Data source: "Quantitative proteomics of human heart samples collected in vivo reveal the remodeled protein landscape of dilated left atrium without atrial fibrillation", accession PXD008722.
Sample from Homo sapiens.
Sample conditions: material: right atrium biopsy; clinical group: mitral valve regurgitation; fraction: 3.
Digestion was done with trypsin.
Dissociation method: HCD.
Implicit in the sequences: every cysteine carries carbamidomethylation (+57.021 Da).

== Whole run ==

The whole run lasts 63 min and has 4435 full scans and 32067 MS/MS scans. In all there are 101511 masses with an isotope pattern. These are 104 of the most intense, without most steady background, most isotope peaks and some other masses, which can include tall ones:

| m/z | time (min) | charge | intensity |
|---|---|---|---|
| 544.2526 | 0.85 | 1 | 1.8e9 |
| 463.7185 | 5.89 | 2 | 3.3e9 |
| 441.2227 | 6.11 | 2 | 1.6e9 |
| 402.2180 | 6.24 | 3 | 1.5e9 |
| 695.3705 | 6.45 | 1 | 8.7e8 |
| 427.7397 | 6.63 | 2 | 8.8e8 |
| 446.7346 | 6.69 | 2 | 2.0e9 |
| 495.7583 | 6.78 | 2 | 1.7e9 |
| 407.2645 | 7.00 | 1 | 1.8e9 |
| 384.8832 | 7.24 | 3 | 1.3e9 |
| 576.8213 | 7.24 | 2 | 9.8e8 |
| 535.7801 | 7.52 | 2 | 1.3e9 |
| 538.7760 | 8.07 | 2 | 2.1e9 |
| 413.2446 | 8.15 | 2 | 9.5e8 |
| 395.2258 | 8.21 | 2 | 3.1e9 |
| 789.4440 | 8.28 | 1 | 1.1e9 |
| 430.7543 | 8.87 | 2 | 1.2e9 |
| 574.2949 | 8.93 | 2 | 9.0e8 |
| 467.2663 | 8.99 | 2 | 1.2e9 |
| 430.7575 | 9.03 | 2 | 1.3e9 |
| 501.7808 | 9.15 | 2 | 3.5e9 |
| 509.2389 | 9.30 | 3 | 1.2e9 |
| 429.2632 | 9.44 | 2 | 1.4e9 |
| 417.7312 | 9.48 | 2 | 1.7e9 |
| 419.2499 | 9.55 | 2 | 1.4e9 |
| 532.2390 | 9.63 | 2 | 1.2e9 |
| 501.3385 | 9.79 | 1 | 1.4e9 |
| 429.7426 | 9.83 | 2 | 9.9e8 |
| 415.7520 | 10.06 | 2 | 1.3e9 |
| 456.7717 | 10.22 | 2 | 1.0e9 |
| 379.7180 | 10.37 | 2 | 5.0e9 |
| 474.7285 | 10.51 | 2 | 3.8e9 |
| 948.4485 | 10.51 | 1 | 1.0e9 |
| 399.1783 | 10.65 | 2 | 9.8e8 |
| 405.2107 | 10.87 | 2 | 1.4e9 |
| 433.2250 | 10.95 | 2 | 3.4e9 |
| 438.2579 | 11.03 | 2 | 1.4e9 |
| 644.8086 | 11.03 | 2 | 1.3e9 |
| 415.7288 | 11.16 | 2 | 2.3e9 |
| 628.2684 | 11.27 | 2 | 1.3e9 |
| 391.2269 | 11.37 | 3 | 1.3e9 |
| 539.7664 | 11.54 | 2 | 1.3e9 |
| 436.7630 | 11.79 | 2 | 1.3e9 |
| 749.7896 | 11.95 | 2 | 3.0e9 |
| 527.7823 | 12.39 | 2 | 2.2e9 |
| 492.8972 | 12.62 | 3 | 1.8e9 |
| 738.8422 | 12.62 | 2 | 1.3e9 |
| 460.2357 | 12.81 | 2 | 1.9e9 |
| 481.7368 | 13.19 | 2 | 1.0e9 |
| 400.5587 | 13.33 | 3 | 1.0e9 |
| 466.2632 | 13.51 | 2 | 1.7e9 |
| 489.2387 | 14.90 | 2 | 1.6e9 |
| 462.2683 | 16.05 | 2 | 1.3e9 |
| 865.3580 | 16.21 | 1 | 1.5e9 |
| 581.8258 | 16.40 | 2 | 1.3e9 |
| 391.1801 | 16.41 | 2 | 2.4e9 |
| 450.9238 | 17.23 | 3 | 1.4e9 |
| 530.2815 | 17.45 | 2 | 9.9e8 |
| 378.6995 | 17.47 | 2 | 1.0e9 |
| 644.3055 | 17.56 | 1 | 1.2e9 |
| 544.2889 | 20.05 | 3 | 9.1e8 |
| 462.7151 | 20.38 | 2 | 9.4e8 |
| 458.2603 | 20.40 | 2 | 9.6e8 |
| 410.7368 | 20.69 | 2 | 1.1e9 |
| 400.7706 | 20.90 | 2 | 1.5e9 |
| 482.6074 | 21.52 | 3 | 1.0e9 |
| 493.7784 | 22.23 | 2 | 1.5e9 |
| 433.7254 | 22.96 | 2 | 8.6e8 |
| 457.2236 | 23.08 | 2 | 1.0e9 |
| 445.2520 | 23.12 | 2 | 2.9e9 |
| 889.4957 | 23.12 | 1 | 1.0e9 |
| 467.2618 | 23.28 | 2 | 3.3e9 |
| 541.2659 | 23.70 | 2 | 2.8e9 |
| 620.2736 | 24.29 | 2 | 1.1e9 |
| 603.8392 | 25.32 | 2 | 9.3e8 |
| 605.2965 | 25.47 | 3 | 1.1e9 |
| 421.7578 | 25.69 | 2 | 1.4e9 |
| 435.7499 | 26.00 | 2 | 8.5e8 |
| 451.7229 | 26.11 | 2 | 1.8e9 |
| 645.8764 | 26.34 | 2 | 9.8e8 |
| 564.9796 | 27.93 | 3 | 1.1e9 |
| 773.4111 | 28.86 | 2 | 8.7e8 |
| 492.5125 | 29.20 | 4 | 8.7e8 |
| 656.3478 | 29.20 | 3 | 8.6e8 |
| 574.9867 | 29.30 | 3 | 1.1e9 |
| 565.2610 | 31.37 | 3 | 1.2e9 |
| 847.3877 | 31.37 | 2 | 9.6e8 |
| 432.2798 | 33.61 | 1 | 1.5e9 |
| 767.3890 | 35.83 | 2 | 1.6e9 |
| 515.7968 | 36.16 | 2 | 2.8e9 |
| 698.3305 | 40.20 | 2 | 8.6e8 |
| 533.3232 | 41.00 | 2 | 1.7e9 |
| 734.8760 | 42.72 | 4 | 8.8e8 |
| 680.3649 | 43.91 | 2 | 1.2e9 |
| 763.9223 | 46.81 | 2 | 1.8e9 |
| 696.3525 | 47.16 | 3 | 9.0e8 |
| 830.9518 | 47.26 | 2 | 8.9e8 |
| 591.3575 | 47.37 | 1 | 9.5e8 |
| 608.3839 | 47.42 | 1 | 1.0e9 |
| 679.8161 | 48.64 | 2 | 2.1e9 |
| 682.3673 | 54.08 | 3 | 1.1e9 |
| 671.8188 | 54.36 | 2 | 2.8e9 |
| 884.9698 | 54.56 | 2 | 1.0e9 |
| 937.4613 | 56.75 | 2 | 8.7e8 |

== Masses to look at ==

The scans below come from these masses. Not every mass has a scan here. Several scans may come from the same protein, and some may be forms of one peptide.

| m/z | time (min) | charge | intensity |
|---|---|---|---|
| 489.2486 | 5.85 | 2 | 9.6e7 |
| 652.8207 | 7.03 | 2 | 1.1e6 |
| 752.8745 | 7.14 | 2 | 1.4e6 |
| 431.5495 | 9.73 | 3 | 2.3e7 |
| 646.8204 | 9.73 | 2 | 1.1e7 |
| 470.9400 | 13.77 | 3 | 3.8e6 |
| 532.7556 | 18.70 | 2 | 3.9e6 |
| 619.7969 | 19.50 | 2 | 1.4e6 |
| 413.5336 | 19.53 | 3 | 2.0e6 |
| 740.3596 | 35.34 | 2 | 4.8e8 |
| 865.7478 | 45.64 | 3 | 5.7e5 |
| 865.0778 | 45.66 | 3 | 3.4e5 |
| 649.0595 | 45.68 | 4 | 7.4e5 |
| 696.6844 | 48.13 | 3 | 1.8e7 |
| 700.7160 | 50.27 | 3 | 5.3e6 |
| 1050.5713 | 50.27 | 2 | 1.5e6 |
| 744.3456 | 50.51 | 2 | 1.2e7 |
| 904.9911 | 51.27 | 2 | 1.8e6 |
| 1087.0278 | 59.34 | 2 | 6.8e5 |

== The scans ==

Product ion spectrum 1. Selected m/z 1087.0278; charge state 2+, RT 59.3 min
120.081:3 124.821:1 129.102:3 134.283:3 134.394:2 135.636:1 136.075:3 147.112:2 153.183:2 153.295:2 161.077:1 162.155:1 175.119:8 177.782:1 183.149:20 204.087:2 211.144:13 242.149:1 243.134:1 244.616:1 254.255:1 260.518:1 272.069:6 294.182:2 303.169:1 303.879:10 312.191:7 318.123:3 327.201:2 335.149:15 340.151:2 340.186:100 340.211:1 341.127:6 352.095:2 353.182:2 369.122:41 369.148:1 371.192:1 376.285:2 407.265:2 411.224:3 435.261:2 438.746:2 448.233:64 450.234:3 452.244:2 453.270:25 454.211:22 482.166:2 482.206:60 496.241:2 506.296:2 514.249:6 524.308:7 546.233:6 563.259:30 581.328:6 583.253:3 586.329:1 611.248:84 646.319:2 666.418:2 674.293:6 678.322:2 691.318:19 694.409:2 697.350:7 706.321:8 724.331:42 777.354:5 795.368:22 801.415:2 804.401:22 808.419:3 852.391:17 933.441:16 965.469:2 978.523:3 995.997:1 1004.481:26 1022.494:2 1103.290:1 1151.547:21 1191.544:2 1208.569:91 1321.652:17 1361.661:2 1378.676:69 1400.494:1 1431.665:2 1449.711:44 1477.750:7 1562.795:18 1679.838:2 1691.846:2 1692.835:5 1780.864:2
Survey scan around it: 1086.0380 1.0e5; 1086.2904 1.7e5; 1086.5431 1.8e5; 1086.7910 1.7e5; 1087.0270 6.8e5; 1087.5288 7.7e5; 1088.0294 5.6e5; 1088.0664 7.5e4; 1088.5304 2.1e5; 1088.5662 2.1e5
Sequence: CQ[Ammonia-loss]PLELAGLGFAELQDLCR
Certainty: 0.75
Other possibilities: something else (0.25)
Ions assigned: 175.12 is y1 | 335.15 is y2 | 448.23 is y3 | 563.26 is y4 | 691.32 is y5 | 804.40 is y6 | 933.44 is y7 | 1004.48 is y8 | 1151.55 is y9 | 1208.57 is y10 | 1321.65 is y11 | 1378.68 is y12 | 1449.71 is y13 | 1562.80 is y14 | 1691.85 is y15 | 272.07 is b2 | 369.12 is b3 | 482.21 is b4 | 611.25 is b5 | 724.33 is b6 | 795.37 is b7 | 852.39 is b8 | 965.47 is b9 | 1022.49 is b10 | 318.12 is y2-17 | 546.23 is y4-17 | 674.29 is y5-17 | 1191.54 is y10-17 | 352.10 is b3-17 | 706.32 is b6-18 | 777.35 is b7-18 | 341.13 is a3 | 454.21 is a4 | 583.25 is a5 | 183.15 is internal PL-28 | 211.14 is internal PL | 242.15 is internal LQ | 243.13 is internal LE | 340.19 is internal PLE | 353.18 is internal ELQ-18 | 371.19 is internal ELQ | 453.27 is internal PLEL | 524.31 is internal PLELA | 581.33 is internal PLELAG | 120.08 is Imm-F

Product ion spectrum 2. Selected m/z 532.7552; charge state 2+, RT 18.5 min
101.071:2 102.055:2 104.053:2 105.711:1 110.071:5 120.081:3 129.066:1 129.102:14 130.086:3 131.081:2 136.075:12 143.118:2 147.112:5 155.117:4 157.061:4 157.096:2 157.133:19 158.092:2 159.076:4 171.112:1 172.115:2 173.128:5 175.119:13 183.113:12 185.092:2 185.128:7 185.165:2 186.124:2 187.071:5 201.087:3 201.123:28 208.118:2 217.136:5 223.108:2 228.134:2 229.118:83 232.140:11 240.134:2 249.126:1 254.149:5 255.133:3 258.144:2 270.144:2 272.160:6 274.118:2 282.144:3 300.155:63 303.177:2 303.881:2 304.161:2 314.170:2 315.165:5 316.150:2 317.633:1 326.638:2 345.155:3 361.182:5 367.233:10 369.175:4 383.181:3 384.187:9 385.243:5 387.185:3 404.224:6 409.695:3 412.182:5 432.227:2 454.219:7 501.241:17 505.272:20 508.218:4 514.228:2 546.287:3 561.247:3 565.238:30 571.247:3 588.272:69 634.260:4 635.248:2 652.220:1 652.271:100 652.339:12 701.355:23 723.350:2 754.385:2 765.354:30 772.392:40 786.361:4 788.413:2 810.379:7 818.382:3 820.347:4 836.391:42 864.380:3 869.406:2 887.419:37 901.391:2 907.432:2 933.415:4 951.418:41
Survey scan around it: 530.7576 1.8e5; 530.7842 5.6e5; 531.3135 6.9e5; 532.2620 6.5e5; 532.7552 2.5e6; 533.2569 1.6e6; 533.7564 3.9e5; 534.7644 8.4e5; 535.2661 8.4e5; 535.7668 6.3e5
Sequence: IDALSGM[Oxidation]EGR
Certainty: 0.99
Ions assigned: 175.12 is y1 | 232.14 is y2 | 361.18 is y3 | 508.22 is y4 | 565.24 is y5 | 652.27 is y6 | 326.64 is y6^2 | 765.35 is y7 | 383.18 is y7^2 | 836.39 is y8 | 951.42 is y9 | 229.12 is b2 | 300.16 is b3 | 158.09 is y1-17 | 501.24 is y5-64 | 274.12 is y5-18^2 | 588.27 is y6-64 | 634.26 is y6-18 | 635.25 is y6-17 | 317.63 is y6-18^2 | 701.36 is y7-64 | 772.39 is y8-64 | 818.38 is y8-18 | 409.70 is y8-18^2 | 887.42 is y9-64 | 933.42 is y9-18 | 282.14 is b3-18 | 201.12 is a2 | 272.16 is a3 | 157.13 is internal AL-28 | 159.08 is internal DA-28 | 185.13 is internal AL | 187.07 is internal DA | 240.13 is internal LSG-18 | 258.14 is internal LSG | 387.19 is internal DALS | 102.06 is Imm-E | 104.05 is Imm-M

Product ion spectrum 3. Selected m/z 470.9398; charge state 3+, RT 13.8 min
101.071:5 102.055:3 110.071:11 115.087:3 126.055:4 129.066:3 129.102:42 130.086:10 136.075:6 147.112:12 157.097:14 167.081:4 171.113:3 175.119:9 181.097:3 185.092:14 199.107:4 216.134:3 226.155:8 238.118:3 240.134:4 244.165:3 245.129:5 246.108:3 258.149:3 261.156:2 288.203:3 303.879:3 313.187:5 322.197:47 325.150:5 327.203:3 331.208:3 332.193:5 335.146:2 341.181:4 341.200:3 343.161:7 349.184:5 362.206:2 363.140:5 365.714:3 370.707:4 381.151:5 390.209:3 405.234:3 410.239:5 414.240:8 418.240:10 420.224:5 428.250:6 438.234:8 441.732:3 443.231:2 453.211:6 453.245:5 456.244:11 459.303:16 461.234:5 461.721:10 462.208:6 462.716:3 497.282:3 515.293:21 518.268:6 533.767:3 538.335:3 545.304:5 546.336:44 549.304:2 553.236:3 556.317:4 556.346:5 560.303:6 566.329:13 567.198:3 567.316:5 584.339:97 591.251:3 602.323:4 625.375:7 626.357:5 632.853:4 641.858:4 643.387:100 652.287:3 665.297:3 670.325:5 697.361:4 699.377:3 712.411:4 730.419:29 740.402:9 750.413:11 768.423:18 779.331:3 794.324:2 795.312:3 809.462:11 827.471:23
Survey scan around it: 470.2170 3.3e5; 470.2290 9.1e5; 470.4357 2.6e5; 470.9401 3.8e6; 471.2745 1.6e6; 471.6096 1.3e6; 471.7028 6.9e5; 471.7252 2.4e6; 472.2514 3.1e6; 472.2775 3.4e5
Sequence: KPTGSLPSPSGVRK
Certainty: 0.99
Ions assigned: 147.11 is y1 | 459.30 is y4 | 546.34 is y5 | 643.39 is y6 | 322.20 is y6^2 | 730.42 is y7 | 365.71 is y7^2 | 827.47 is y8 | 414.24 is y8^2 | 362.21 is y11^3 | 641.86 is y13^2 | 226.16 is b2 | 327.20 is b3 | 584.34 is b6 | 341.20 is b7^2 | 768.42 is b8 | 632.85 is b13^2 | 129.10 is y1-18 | 130.09 is y1-17 | 625.38 is y6-18 | 626.36 is y6-17 | 712.41 is y7-18 | 809.46 is y8-18 | 405.23 is y8-18^2 | 453.25 is b5-18 | 566.33 is b6-18 | 567.32 is b6-17 | 332.19 is b7-18^2 | 750.41 is b8-18 | 556.35 is a6 | 157.10 is internal GV | 167.08 is internal PS-18 | 171.11 is internal PT-28 | 181.10 is internal PT-18 | 185.09 is internal PS | 199.11 is internal PT | 246.11 is internal TGS | 341.18 is internal PSGV | 343.16 is internal PTGS | 456.24 is internal PTGSL | 497.28 is internal PSGVR

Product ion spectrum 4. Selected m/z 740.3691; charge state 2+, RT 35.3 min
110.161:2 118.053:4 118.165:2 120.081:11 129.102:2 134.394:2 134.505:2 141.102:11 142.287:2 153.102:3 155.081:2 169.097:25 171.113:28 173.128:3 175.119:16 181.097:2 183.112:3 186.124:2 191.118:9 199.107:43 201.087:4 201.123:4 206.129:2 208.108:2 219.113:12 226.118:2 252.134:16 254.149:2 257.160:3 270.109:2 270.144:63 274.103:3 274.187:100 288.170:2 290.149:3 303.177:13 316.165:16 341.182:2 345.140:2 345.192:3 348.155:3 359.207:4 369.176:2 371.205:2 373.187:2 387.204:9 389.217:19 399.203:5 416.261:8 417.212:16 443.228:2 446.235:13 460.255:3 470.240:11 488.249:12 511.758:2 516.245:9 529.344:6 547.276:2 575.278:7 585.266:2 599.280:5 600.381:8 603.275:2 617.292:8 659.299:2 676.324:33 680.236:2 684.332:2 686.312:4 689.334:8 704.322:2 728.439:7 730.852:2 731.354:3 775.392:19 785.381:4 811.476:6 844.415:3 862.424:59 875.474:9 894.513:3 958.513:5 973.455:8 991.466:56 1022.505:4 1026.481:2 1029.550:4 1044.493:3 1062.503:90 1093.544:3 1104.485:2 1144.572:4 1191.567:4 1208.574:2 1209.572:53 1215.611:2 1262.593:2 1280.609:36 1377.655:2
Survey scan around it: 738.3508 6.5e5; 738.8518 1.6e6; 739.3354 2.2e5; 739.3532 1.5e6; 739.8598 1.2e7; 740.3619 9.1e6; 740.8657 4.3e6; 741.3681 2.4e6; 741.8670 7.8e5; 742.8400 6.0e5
Sequence: ISADAM[Oxidation]M[Oxidation]QALLGAR
Certainty: 0.90
Ions assigned: 175.12 is y1 | 303.18 is y3 | 416.26 is y4 | 529.34 is y5 | 600.38 is y6 | 728.44 is y7 | 875.47 is y8 | 1022.51 is y9 | 511.76 is y9^2 | 1093.54 is y10 | 547.28 is y10^2 | 1208.57 is y11 | 201.12 is b2 | 811.48 is y8-64 | 958.51 is y9-64 | 1029.55 is y10-64 | 1144.57 is y11-64 | 1215.61 is y12-64 | 1262.59 is y12-17 | 183.11 is b2-18 | 254.15 is b3-18 | 369.18 is b4-18 | 173.13 is a2 | 731.35 is prec-18^2
Probably mixed in: TPAFAESVTEGDVR, 2+, precursor 739.86. Ions: 199.11 is b2 | 270.14 is b3 | 274.19 is y2 | 417.21 is b4 | 446.24 is y4 | 488.25 is b5 | 575.28 is y5 | 617.29 is b6 | 676.32 is y6 | 704.32 is b7 | 775.39 is y7 | 862.42 is y8 | 991.47 is y9 | 1062.50 is y10 | 1209.57 is y11 | 1280.61 is y12 | 1377.66 is y13

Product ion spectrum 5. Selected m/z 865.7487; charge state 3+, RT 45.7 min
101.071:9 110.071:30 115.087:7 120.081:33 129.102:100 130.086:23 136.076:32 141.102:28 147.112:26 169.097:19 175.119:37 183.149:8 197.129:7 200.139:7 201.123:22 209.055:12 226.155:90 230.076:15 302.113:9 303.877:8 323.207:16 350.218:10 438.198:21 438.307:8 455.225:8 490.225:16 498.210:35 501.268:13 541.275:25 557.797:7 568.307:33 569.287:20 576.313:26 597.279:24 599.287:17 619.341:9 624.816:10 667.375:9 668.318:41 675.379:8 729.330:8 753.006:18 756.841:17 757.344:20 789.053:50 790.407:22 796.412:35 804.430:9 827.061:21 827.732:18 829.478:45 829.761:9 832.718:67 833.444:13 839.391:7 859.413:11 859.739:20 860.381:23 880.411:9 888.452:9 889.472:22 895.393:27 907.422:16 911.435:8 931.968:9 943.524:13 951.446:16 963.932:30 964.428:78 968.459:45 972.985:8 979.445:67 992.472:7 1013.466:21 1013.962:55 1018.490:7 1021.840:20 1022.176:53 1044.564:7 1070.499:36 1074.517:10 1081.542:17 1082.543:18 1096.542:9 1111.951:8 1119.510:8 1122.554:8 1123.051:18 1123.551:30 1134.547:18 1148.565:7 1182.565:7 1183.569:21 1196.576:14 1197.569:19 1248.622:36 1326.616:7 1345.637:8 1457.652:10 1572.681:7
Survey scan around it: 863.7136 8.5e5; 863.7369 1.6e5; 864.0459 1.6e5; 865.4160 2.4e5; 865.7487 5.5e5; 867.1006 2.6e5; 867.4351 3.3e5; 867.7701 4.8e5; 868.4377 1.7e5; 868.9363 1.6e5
Sequence: DNPKIVHAFDMEDLGDKAVYCR as its M+2 isotope
Certainty: 0.99
Ions assigned: 175.12 is y1 | 498.21 is y3 | 597.28 is y4 | 668.32 is y5 | 796.41 is y6 | 911.44 is y7 | 968.46 is y8 | 1081.54 is y9 | 541.28 is y9^2 | 1196.58 is y10 | 895.39 is y15^2 | 963.93 is y16^2 | 1013.47 is y17^2 | 1182.57 is y20^2 | 230.08 is b2 | 455.23 is b4 | 568.31 is b5 | 667.38 is b6 | 804.43 is b7 | 569.29 is b10^2 | 756.84 is b13^2 | 438.20 is b4-17 | 350.22 is internal IVH | 438.31 is internal PKIV | 110.07 is Imm-H | 120.08 is Imm-F | 136.08 is Imm-Y | 757.34 is b13^2 M+1 | 964.43 is y16^2 M+1 | 1013.96 is y17^2 M+1 | 1082.54 is y9 M+1 | 1197.57 is y10 M+1

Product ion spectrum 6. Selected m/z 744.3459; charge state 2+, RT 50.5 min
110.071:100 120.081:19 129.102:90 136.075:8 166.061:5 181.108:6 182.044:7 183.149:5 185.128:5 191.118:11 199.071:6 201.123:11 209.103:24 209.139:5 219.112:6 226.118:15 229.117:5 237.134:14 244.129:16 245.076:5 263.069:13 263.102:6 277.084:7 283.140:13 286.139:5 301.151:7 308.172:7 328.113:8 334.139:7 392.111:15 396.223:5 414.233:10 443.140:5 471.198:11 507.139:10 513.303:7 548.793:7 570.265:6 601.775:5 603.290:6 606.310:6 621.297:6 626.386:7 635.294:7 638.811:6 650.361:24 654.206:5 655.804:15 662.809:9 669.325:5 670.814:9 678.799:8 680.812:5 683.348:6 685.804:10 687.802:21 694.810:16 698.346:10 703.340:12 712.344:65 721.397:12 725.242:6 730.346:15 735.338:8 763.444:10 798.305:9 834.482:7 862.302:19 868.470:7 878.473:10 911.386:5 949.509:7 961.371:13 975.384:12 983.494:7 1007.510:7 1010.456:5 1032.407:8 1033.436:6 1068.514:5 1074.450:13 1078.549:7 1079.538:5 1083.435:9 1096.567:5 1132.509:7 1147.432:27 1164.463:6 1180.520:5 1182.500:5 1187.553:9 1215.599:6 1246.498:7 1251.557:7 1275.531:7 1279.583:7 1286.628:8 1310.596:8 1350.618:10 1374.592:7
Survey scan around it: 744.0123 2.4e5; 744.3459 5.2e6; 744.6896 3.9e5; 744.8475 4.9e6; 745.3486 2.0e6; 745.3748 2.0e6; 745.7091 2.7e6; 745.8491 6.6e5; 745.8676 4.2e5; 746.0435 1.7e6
Sequence: none found

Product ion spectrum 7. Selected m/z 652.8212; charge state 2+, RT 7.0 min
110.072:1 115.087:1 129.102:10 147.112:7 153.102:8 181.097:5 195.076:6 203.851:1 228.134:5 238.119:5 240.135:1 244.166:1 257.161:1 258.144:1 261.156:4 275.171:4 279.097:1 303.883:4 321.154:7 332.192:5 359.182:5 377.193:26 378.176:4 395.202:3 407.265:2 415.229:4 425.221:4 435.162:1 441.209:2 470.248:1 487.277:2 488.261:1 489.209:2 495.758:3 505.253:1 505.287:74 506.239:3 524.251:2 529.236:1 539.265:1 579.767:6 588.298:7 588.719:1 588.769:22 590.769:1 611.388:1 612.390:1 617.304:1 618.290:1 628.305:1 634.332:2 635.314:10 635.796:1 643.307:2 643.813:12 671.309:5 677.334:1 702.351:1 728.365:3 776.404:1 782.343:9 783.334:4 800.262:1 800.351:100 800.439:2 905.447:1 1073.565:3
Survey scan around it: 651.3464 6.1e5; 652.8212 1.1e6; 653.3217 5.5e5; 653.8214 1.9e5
Sequence: ENREVGDW[Oxidation]RK
Certainty: 0.75
Other possibilities: something else (0.25)
Ions assigned: 147.11 is y1 | 505.29 is y3 | 677.33 is y5 | 776.40 is y6 | 905.45 is y7 | 588.30 is y9^2 | 529.24 is b4 | 628.31 is b5 | 800.35 is b7 | 579.77 is b9^2 | 129.10 is y1-18 | 487.28 is y3-18 | 488.26 is y3-17 | 782.34 is b7-18 | 643.81 is prec-18^2 | 359.18 is internal W[Oxidation]R

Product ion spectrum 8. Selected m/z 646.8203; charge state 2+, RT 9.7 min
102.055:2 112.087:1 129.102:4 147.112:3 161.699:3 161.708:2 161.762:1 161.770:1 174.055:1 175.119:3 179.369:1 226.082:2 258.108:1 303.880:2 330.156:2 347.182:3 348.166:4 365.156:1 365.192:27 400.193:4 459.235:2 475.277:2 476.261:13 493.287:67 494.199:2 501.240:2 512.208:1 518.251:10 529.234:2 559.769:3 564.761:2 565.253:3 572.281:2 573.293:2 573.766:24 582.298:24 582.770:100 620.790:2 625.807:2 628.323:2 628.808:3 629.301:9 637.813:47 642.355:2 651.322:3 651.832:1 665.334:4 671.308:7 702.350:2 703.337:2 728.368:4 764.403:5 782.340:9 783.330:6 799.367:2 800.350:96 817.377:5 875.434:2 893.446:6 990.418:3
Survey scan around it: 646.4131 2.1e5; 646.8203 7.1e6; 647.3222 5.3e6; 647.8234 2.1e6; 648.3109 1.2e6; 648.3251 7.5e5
Sequence: ENREVGDW[Trp->Kynurenin]RK
Certainty: 0.90
Ions assigned: 147.11 is y1 | 493.29 is y3 | 665.33 is y5 | 764.40 is y6 | 893.45 is y7 | 582.30 is y9^2 | 400.19 is b3 | 529.23 is b4 | 800.35 is b7 | 990.42 is b8 | 573.77 is b9^2 | 129.10 is y1-18 | 475.28 is y3-18 | 476.26 is y3-17 | 875.43 is y7-18 | 573.29 is y9-18^2 | 226.08 is b2-18 | 512.21 is b4-17 | 782.34 is b7-18 | 783.33 is b7-17 | 564.76 is b9-18^2 | 565.25 is b9-17^2 | 102.06 is a1 | 501.24 is a4 | 637.81 is prec-18^2 | 347.18 is internal W[Trp->Kynurenin]R | 112.09 is Imm-R-17

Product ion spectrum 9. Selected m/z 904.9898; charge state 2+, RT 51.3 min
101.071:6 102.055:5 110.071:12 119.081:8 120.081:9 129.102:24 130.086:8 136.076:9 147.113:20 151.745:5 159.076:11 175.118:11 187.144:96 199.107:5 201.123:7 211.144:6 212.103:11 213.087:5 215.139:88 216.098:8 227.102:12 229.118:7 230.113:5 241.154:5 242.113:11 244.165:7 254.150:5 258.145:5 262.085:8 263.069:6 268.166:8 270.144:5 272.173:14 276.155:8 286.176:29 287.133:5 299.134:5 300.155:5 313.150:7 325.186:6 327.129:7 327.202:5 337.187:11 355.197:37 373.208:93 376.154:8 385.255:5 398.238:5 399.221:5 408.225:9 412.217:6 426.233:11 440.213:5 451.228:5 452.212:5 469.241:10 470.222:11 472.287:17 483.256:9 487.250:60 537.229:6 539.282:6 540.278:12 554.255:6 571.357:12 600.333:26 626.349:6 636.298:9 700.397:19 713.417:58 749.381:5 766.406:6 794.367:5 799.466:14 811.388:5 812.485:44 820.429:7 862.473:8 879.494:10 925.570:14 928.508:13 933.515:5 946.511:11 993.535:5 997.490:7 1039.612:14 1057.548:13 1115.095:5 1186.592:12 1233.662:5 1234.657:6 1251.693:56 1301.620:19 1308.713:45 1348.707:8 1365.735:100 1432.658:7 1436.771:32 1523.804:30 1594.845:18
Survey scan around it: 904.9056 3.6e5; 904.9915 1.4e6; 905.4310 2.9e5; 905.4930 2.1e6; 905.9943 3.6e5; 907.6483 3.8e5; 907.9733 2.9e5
Sequence: TLASAGGPDNLVLLNPEK
Certainty: 0.99
Ions assigned: 147.11 is y1 | 276.16 is y2 | 487.25 is y4 | 600.33 is y5 | 713.42 is y6 | 812.49 is y7 | 925.57 is y8 | 1039.61 is y9 | 1251.69 is y11 | 626.35 is y11^2 | 1308.71 is y12 | 1365.74 is y13 | 1523.80 is y15 | 1594.85 is y16 | 215.14 is b2 | 286.18 is b3 | 373.21 is b4 | 997.49 is b11 | 1436.77 is b15 | 129.10 is y1-18 | 130.09 is y1-17 | 258.15 is y2-18 | 469.24 is y4-18 | 470.22 is y4-17 | 1234.66 is y11-17 | 1348.71 is y13-17 | 268.17 is b3-18 | 355.20 is b4-18 | 426.23 is b5-18 | 483.26 is b6-18 | 540.28 is b7-18 | 187.14 is a2 | 159.08 is internal AS | 199.11 is internal PE-28 | 212.10 is internal NP | 213.09 is internal PD | 216.10 is internal SAG | 227.10 is internal PE | 230.11 is internal ASA | 287.13 is internal ASAG | 325.19 is internal LNP | 327.13 is internal PDN | 327.20 is internal NLV | 440.21 is internal PDNL | 539.28 is internal PDNLV | 102.06 is Imm-E

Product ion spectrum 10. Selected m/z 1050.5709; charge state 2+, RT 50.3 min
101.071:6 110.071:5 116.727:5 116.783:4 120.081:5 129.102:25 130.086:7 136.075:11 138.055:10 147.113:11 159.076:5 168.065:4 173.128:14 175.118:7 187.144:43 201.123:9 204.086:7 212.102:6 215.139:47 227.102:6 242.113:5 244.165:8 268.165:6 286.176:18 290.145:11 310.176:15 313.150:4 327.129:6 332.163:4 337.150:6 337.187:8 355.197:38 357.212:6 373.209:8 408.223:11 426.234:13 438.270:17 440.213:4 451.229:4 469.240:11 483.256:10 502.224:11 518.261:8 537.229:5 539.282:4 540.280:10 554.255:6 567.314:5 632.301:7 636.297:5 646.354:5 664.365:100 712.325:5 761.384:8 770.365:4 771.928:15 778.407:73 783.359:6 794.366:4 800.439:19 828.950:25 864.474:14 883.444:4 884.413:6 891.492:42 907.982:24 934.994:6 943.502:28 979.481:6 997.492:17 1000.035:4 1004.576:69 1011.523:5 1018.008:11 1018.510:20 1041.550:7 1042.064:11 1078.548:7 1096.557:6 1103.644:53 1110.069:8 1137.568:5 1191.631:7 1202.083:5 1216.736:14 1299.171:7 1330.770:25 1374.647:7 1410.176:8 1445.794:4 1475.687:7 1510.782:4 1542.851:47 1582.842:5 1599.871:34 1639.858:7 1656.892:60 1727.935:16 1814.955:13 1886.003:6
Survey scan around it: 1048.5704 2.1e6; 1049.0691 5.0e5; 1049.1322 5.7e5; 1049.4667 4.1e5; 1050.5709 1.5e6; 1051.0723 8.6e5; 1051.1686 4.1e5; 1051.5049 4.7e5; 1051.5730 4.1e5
Compared with scan 9, this peptide measures about 291.16 Da heavier. The peaks in common include that scan's b2, b3, b4, b11 and y1. Moved by the same mass: scan 9's y2 to 567.31 (y4 here), y4 to 778.41 (y6 here), y5 to 891.49 (y7 here), y6 to 1004.58 (y8 here), y7 to 1103.64 (y9 here).
Sequence: TLASAGGPDNLVLLNPEKYK
Certainty: 0.99
Ions assigned: 147.11 is y1 | 310.18 is y2 | 438.27 is y3 | 567.31 is y4 | 664.37 is y5 | 778.41 is y6 | 891.49 is y7 | 1004.58 is y8 | 1103.64 is y9 | 1216.74 is y10 | 1330.77 is y11 | 1445.79 is y12 | 1542.85 is y13 | 771.93 is y13^2 | 1599.87 is y14 | 800.44 is y14^2 | 1656.89 is y15 | 828.95 is y15^2 | 1727.94 is y16 | 864.47 is y16^2 | 1814.96 is y17 | 907.98 is y17^2 | 1886.00 is y18 | 943.50 is y18^2 | 1000.04 is y19^2 | 215.14 is b2 | 286.18 is b3 | 373.21 is b4 | 770.37 is b9 | 884.41 is b10 | 997.49 is b11 | 1096.56 is b12 | 129.10 is y1-18 | 130.09 is y1-17 | 646.35 is y5-18 | 761.38 is y6-17 | 1582.84 is y14-17 | 1639.86 is y15-17 | 934.99 is y18-17^2 | 268.17 is b3-18 | 355.20 is b4-18 | 426.23 is b5-18 | 483.26 is b6-18 | 540.28 is b7-18 | 979.48 is b11-18 | 1078.55 is b12-18 | 1191.63 is b13-18 | 187.14 is a2 | 1042.06 is prec-17^2 | 159.08 is internal AS | 212.10 is internal NP | 227.10 is internal PE | 327.13 is internal PDN | 440.21 is internal PDNL | 469.24 is internal NPEK | 518.26 is internal PEKY | 539.28 is internal PDNLV | 136.08 is Imm-Y

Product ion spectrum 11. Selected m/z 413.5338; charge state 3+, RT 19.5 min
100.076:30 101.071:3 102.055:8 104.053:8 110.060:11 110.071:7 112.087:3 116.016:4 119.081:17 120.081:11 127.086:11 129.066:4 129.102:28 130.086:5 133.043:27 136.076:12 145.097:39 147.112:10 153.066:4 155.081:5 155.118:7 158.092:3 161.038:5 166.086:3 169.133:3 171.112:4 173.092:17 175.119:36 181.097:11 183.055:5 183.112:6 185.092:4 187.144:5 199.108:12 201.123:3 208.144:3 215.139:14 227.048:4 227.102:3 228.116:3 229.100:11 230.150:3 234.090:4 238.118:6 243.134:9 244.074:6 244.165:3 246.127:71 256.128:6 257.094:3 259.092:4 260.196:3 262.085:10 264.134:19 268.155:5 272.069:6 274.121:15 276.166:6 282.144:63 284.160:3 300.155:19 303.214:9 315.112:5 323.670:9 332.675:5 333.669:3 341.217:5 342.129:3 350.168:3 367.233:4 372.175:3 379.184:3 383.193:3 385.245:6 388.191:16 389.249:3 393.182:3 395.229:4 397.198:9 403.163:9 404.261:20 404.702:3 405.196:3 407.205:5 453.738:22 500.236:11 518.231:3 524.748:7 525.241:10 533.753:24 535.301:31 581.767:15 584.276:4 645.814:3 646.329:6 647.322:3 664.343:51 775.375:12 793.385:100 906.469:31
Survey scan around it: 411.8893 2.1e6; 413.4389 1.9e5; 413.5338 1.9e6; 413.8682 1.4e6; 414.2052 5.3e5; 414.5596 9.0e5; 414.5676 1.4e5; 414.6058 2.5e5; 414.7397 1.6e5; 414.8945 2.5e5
Sequence: ATCLEEMTKR
Certainty: 0.99
Ions assigned: 175.12 is y1 | 303.21 is y2 | 404.26 is y3 | 535.30 is y4 | 268.16 is y4^2 | 664.34 is y5 | 332.68 is y5^2 | 793.39 is y6 | 397.20 is y6^2 | 906.47 is y7 | 453.74 is y7^2 | 533.75 is y8^2 | 584.28 is y9^2 | 173.09 is b2 | 158.09 is y1-17 | 646.33 is y5-18 | 647.32 is y5-17 | 323.67 is y5-18^2 | 775.38 is y6-18 | 388.19 is y6-18^2 | 524.75 is y8-18^2 | 525.24 is y8-17^2 | 155.08 is b2-18 | 315.11 is b3-18 | 145.10 is a2 | 215.14 is internal LE-28 | 230.15 is internal TK | 234.09 is internal TC-28 | 243.13 is internal LE | 244.07 is internal TC-18 | 246.13 is internal CL-28 | 259.09 is internal EE | 262.09 is internal TC | 274.12 is internal CL | 372.18 is internal LEE | 403.16 is internal CLE | 102.06 is Imm-E | 104.05 is Imm-M | 112.09 is Imm-R-17 | 133.04 is Imm-C(cam)

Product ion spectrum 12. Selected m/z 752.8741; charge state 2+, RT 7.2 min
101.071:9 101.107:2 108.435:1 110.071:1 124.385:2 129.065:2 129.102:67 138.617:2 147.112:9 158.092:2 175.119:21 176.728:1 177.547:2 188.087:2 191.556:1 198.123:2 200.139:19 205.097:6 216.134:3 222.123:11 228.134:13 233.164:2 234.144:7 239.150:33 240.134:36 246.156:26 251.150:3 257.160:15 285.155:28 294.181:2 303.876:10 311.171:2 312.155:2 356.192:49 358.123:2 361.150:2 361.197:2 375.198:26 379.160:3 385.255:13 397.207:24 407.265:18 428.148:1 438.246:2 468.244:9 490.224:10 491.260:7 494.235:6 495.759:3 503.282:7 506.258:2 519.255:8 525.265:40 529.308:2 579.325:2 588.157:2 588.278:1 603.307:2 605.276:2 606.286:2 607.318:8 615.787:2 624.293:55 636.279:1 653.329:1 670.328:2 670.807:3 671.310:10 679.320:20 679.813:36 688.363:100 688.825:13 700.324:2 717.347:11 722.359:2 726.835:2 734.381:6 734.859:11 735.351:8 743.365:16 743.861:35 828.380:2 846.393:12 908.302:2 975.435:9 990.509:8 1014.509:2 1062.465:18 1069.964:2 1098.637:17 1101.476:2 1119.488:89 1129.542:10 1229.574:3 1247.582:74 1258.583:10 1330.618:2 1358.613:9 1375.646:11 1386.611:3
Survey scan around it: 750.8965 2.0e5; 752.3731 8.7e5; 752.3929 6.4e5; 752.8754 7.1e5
Sequence: KQKGSEENLDEAR as its M+1 isotope
Certainty: 0.99
Ions assigned: 175.12 is y1 | 246.16 is y2 | 375.20 is y3 | 490.22 is y4 | 603.31 is y5 | 717.35 is y6 | 846.39 is y7 | 975.44 is y8 | 1062.47 is y9 | 1119.49 is y10 | 1247.58 is y11 | 624.29 is y11^2 | 1375.65 is y12 | 257.16 is b2 | 385.26 is b3 | 529.31 is b5 | 1014.51 is b9 | 1129.54 is b10 | 1258.58 is b11 | 158.09 is y1-17 | 700.32 is y6-17 | 828.38 is y7-18 | 1101.48 is y10-18 | 1229.57 is y11-18 | 615.79 is y11-17^2 | 1358.61 is y12-17 | 679.32 is y12-18^2 | 679.81 is y12-17^2 | 239.15 is b2-18 | 240.13 is b2-17 | 101.11 is a1 | 743.37 is prec-18^2 | 743.86 is prec-17^2 | 200.14 is internal NL-28 | 228.13 is internal NL | 101.07 is Imm-Q

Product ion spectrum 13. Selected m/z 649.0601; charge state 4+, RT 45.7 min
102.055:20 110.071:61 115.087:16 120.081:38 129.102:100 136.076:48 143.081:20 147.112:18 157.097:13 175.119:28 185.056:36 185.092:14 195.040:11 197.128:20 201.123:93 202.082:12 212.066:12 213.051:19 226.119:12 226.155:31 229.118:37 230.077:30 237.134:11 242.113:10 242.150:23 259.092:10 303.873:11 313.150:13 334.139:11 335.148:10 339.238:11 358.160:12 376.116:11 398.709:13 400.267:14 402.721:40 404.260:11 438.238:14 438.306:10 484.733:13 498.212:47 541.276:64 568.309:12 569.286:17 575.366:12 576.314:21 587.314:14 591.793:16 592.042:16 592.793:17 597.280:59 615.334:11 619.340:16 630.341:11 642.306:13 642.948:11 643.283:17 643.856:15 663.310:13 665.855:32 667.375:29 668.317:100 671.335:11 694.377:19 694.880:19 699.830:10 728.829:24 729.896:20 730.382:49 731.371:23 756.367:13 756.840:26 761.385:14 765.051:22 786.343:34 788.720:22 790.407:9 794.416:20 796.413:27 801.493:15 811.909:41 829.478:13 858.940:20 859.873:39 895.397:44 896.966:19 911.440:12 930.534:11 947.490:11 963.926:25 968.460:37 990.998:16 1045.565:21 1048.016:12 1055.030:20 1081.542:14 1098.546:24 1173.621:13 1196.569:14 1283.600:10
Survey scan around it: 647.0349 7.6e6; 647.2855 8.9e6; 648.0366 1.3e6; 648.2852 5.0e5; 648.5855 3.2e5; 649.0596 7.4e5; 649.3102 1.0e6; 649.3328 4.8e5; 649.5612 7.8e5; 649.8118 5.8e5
Sequence: DNPKIVHAFDMEDLGDKAVYCR
Certainty: 0.99
Ions assigned: 175.12 is y1 | 335.15 is y2 | 498.21 is y3 | 597.28 is y4 | 668.32 is y5 | 796.41 is y6 | 398.71 is y6^2 | 911.44 is y7 | 968.46 is y8 | 484.73 is y8^2 | 1081.54 is y9 | 541.28 is y9^2 | 1196.57 is y10 | 663.31 is y11^2 | 728.83 is y12^2 | 786.34 is y13^2 | 859.87 is y14^2 | 895.40 is y15^2 | 963.93 is y16^2 | 642.95 is y16^3 | 756.37 is y19^3 | 788.72 is y20^3 | 591.79 is y20^4 | 230.08 is b2 | 568.31 is b5 | 667.38 is b6 | 402.72 is b7^2 | 438.24 is b8^2 | 569.29 is b10^2 | 756.84 is b13^2 | 212.07 is b2-18 | 213.05 is b2-17 | 202.08 is a2 | 201.12 is internal DL-28 | 226.16 is internal PK | 229.12 is internal DL | 237.13 is internal VH | 334.14 is internal AFD | 339.24 is internal PKI | 358.16 is internal EDL | 376.12 is internal DME | 438.31 is internal PKIV | 575.37 is internal PKIVH | 102.06 is Imm-E | 110.07 is Imm-H | 120.08 is Imm-F | 136.08 is Imm-Y | 592.04 is y20^4 M+1 | 643.28 is y16^3 M+1

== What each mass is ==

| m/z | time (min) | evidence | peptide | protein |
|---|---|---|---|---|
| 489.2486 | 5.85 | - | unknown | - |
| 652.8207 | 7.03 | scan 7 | ENREVGDW[Oxidation]RK (uncertain) | TNNI3, if the peptide is right |
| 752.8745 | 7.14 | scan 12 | KQKGSEENLDEAR as its M+1 isotope | ADD1 |
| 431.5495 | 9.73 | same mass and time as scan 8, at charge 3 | ENREVGDW[Trp->Kynurenin]RK | TNNI3 |
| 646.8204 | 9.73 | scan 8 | ENREVGDW[Trp->Kynurenin]RK | TNNI3 |
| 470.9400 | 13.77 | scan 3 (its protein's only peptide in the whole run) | KPTGSLPSPSGVRK | EML1 (rests on one peptide) |
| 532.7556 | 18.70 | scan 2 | IDALSGM[Oxidation]EGR | TNNI3 |
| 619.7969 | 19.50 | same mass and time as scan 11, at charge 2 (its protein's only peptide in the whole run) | ATCLEEMTKR | QTRT1 (rests on one peptide) |
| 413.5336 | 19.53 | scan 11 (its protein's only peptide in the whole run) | ATCLEEMTKR | QTRT1 (rests on one peptide) |
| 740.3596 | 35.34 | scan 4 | ISADAM[Oxidation]M[Oxidation]QALLGAR | TNNI3 |
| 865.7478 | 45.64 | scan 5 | DNPKIVHAFDMEDLGDKAVYCR as its M+2 isotope | CISD1 |
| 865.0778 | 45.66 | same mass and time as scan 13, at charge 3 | DNPKIVHAFDMEDLGDKAVYCR | CISD1 |
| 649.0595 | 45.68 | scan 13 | DNPKIVHAFDMEDLGDKAVYCR | CISD1 |
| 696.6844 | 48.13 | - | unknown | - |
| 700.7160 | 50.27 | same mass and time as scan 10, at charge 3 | TLASAGGPDNLVLLNPEKYK | ADD1 |
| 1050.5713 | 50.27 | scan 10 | TLASAGGPDNLVLLNPEKYK | ADD1 |
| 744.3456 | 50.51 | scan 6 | unknown | - |
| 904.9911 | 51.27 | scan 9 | TLASAGGPDNLVLLNPEK | ADD1 |
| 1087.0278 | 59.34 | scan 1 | CQ[Ammonia-loss]PLELAGLGFAELQDLCR (uncertain) | TNNI3, if the peptide is right |

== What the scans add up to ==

- Scans 2, 4 and 8: 3 peptides of Troponin I, cardiac muscle (TNNI3, P19429). These scans cover residues 149-162, 184-193 and 195-204 of its 210 residues. Scans 1 and 7 may belong here too.
- Scans 9, 10 and 12: 3 peptides of Alpha-adducin (ADD1, P35611). These scans cover residues 331-350 and 582-594 of its 737 residues.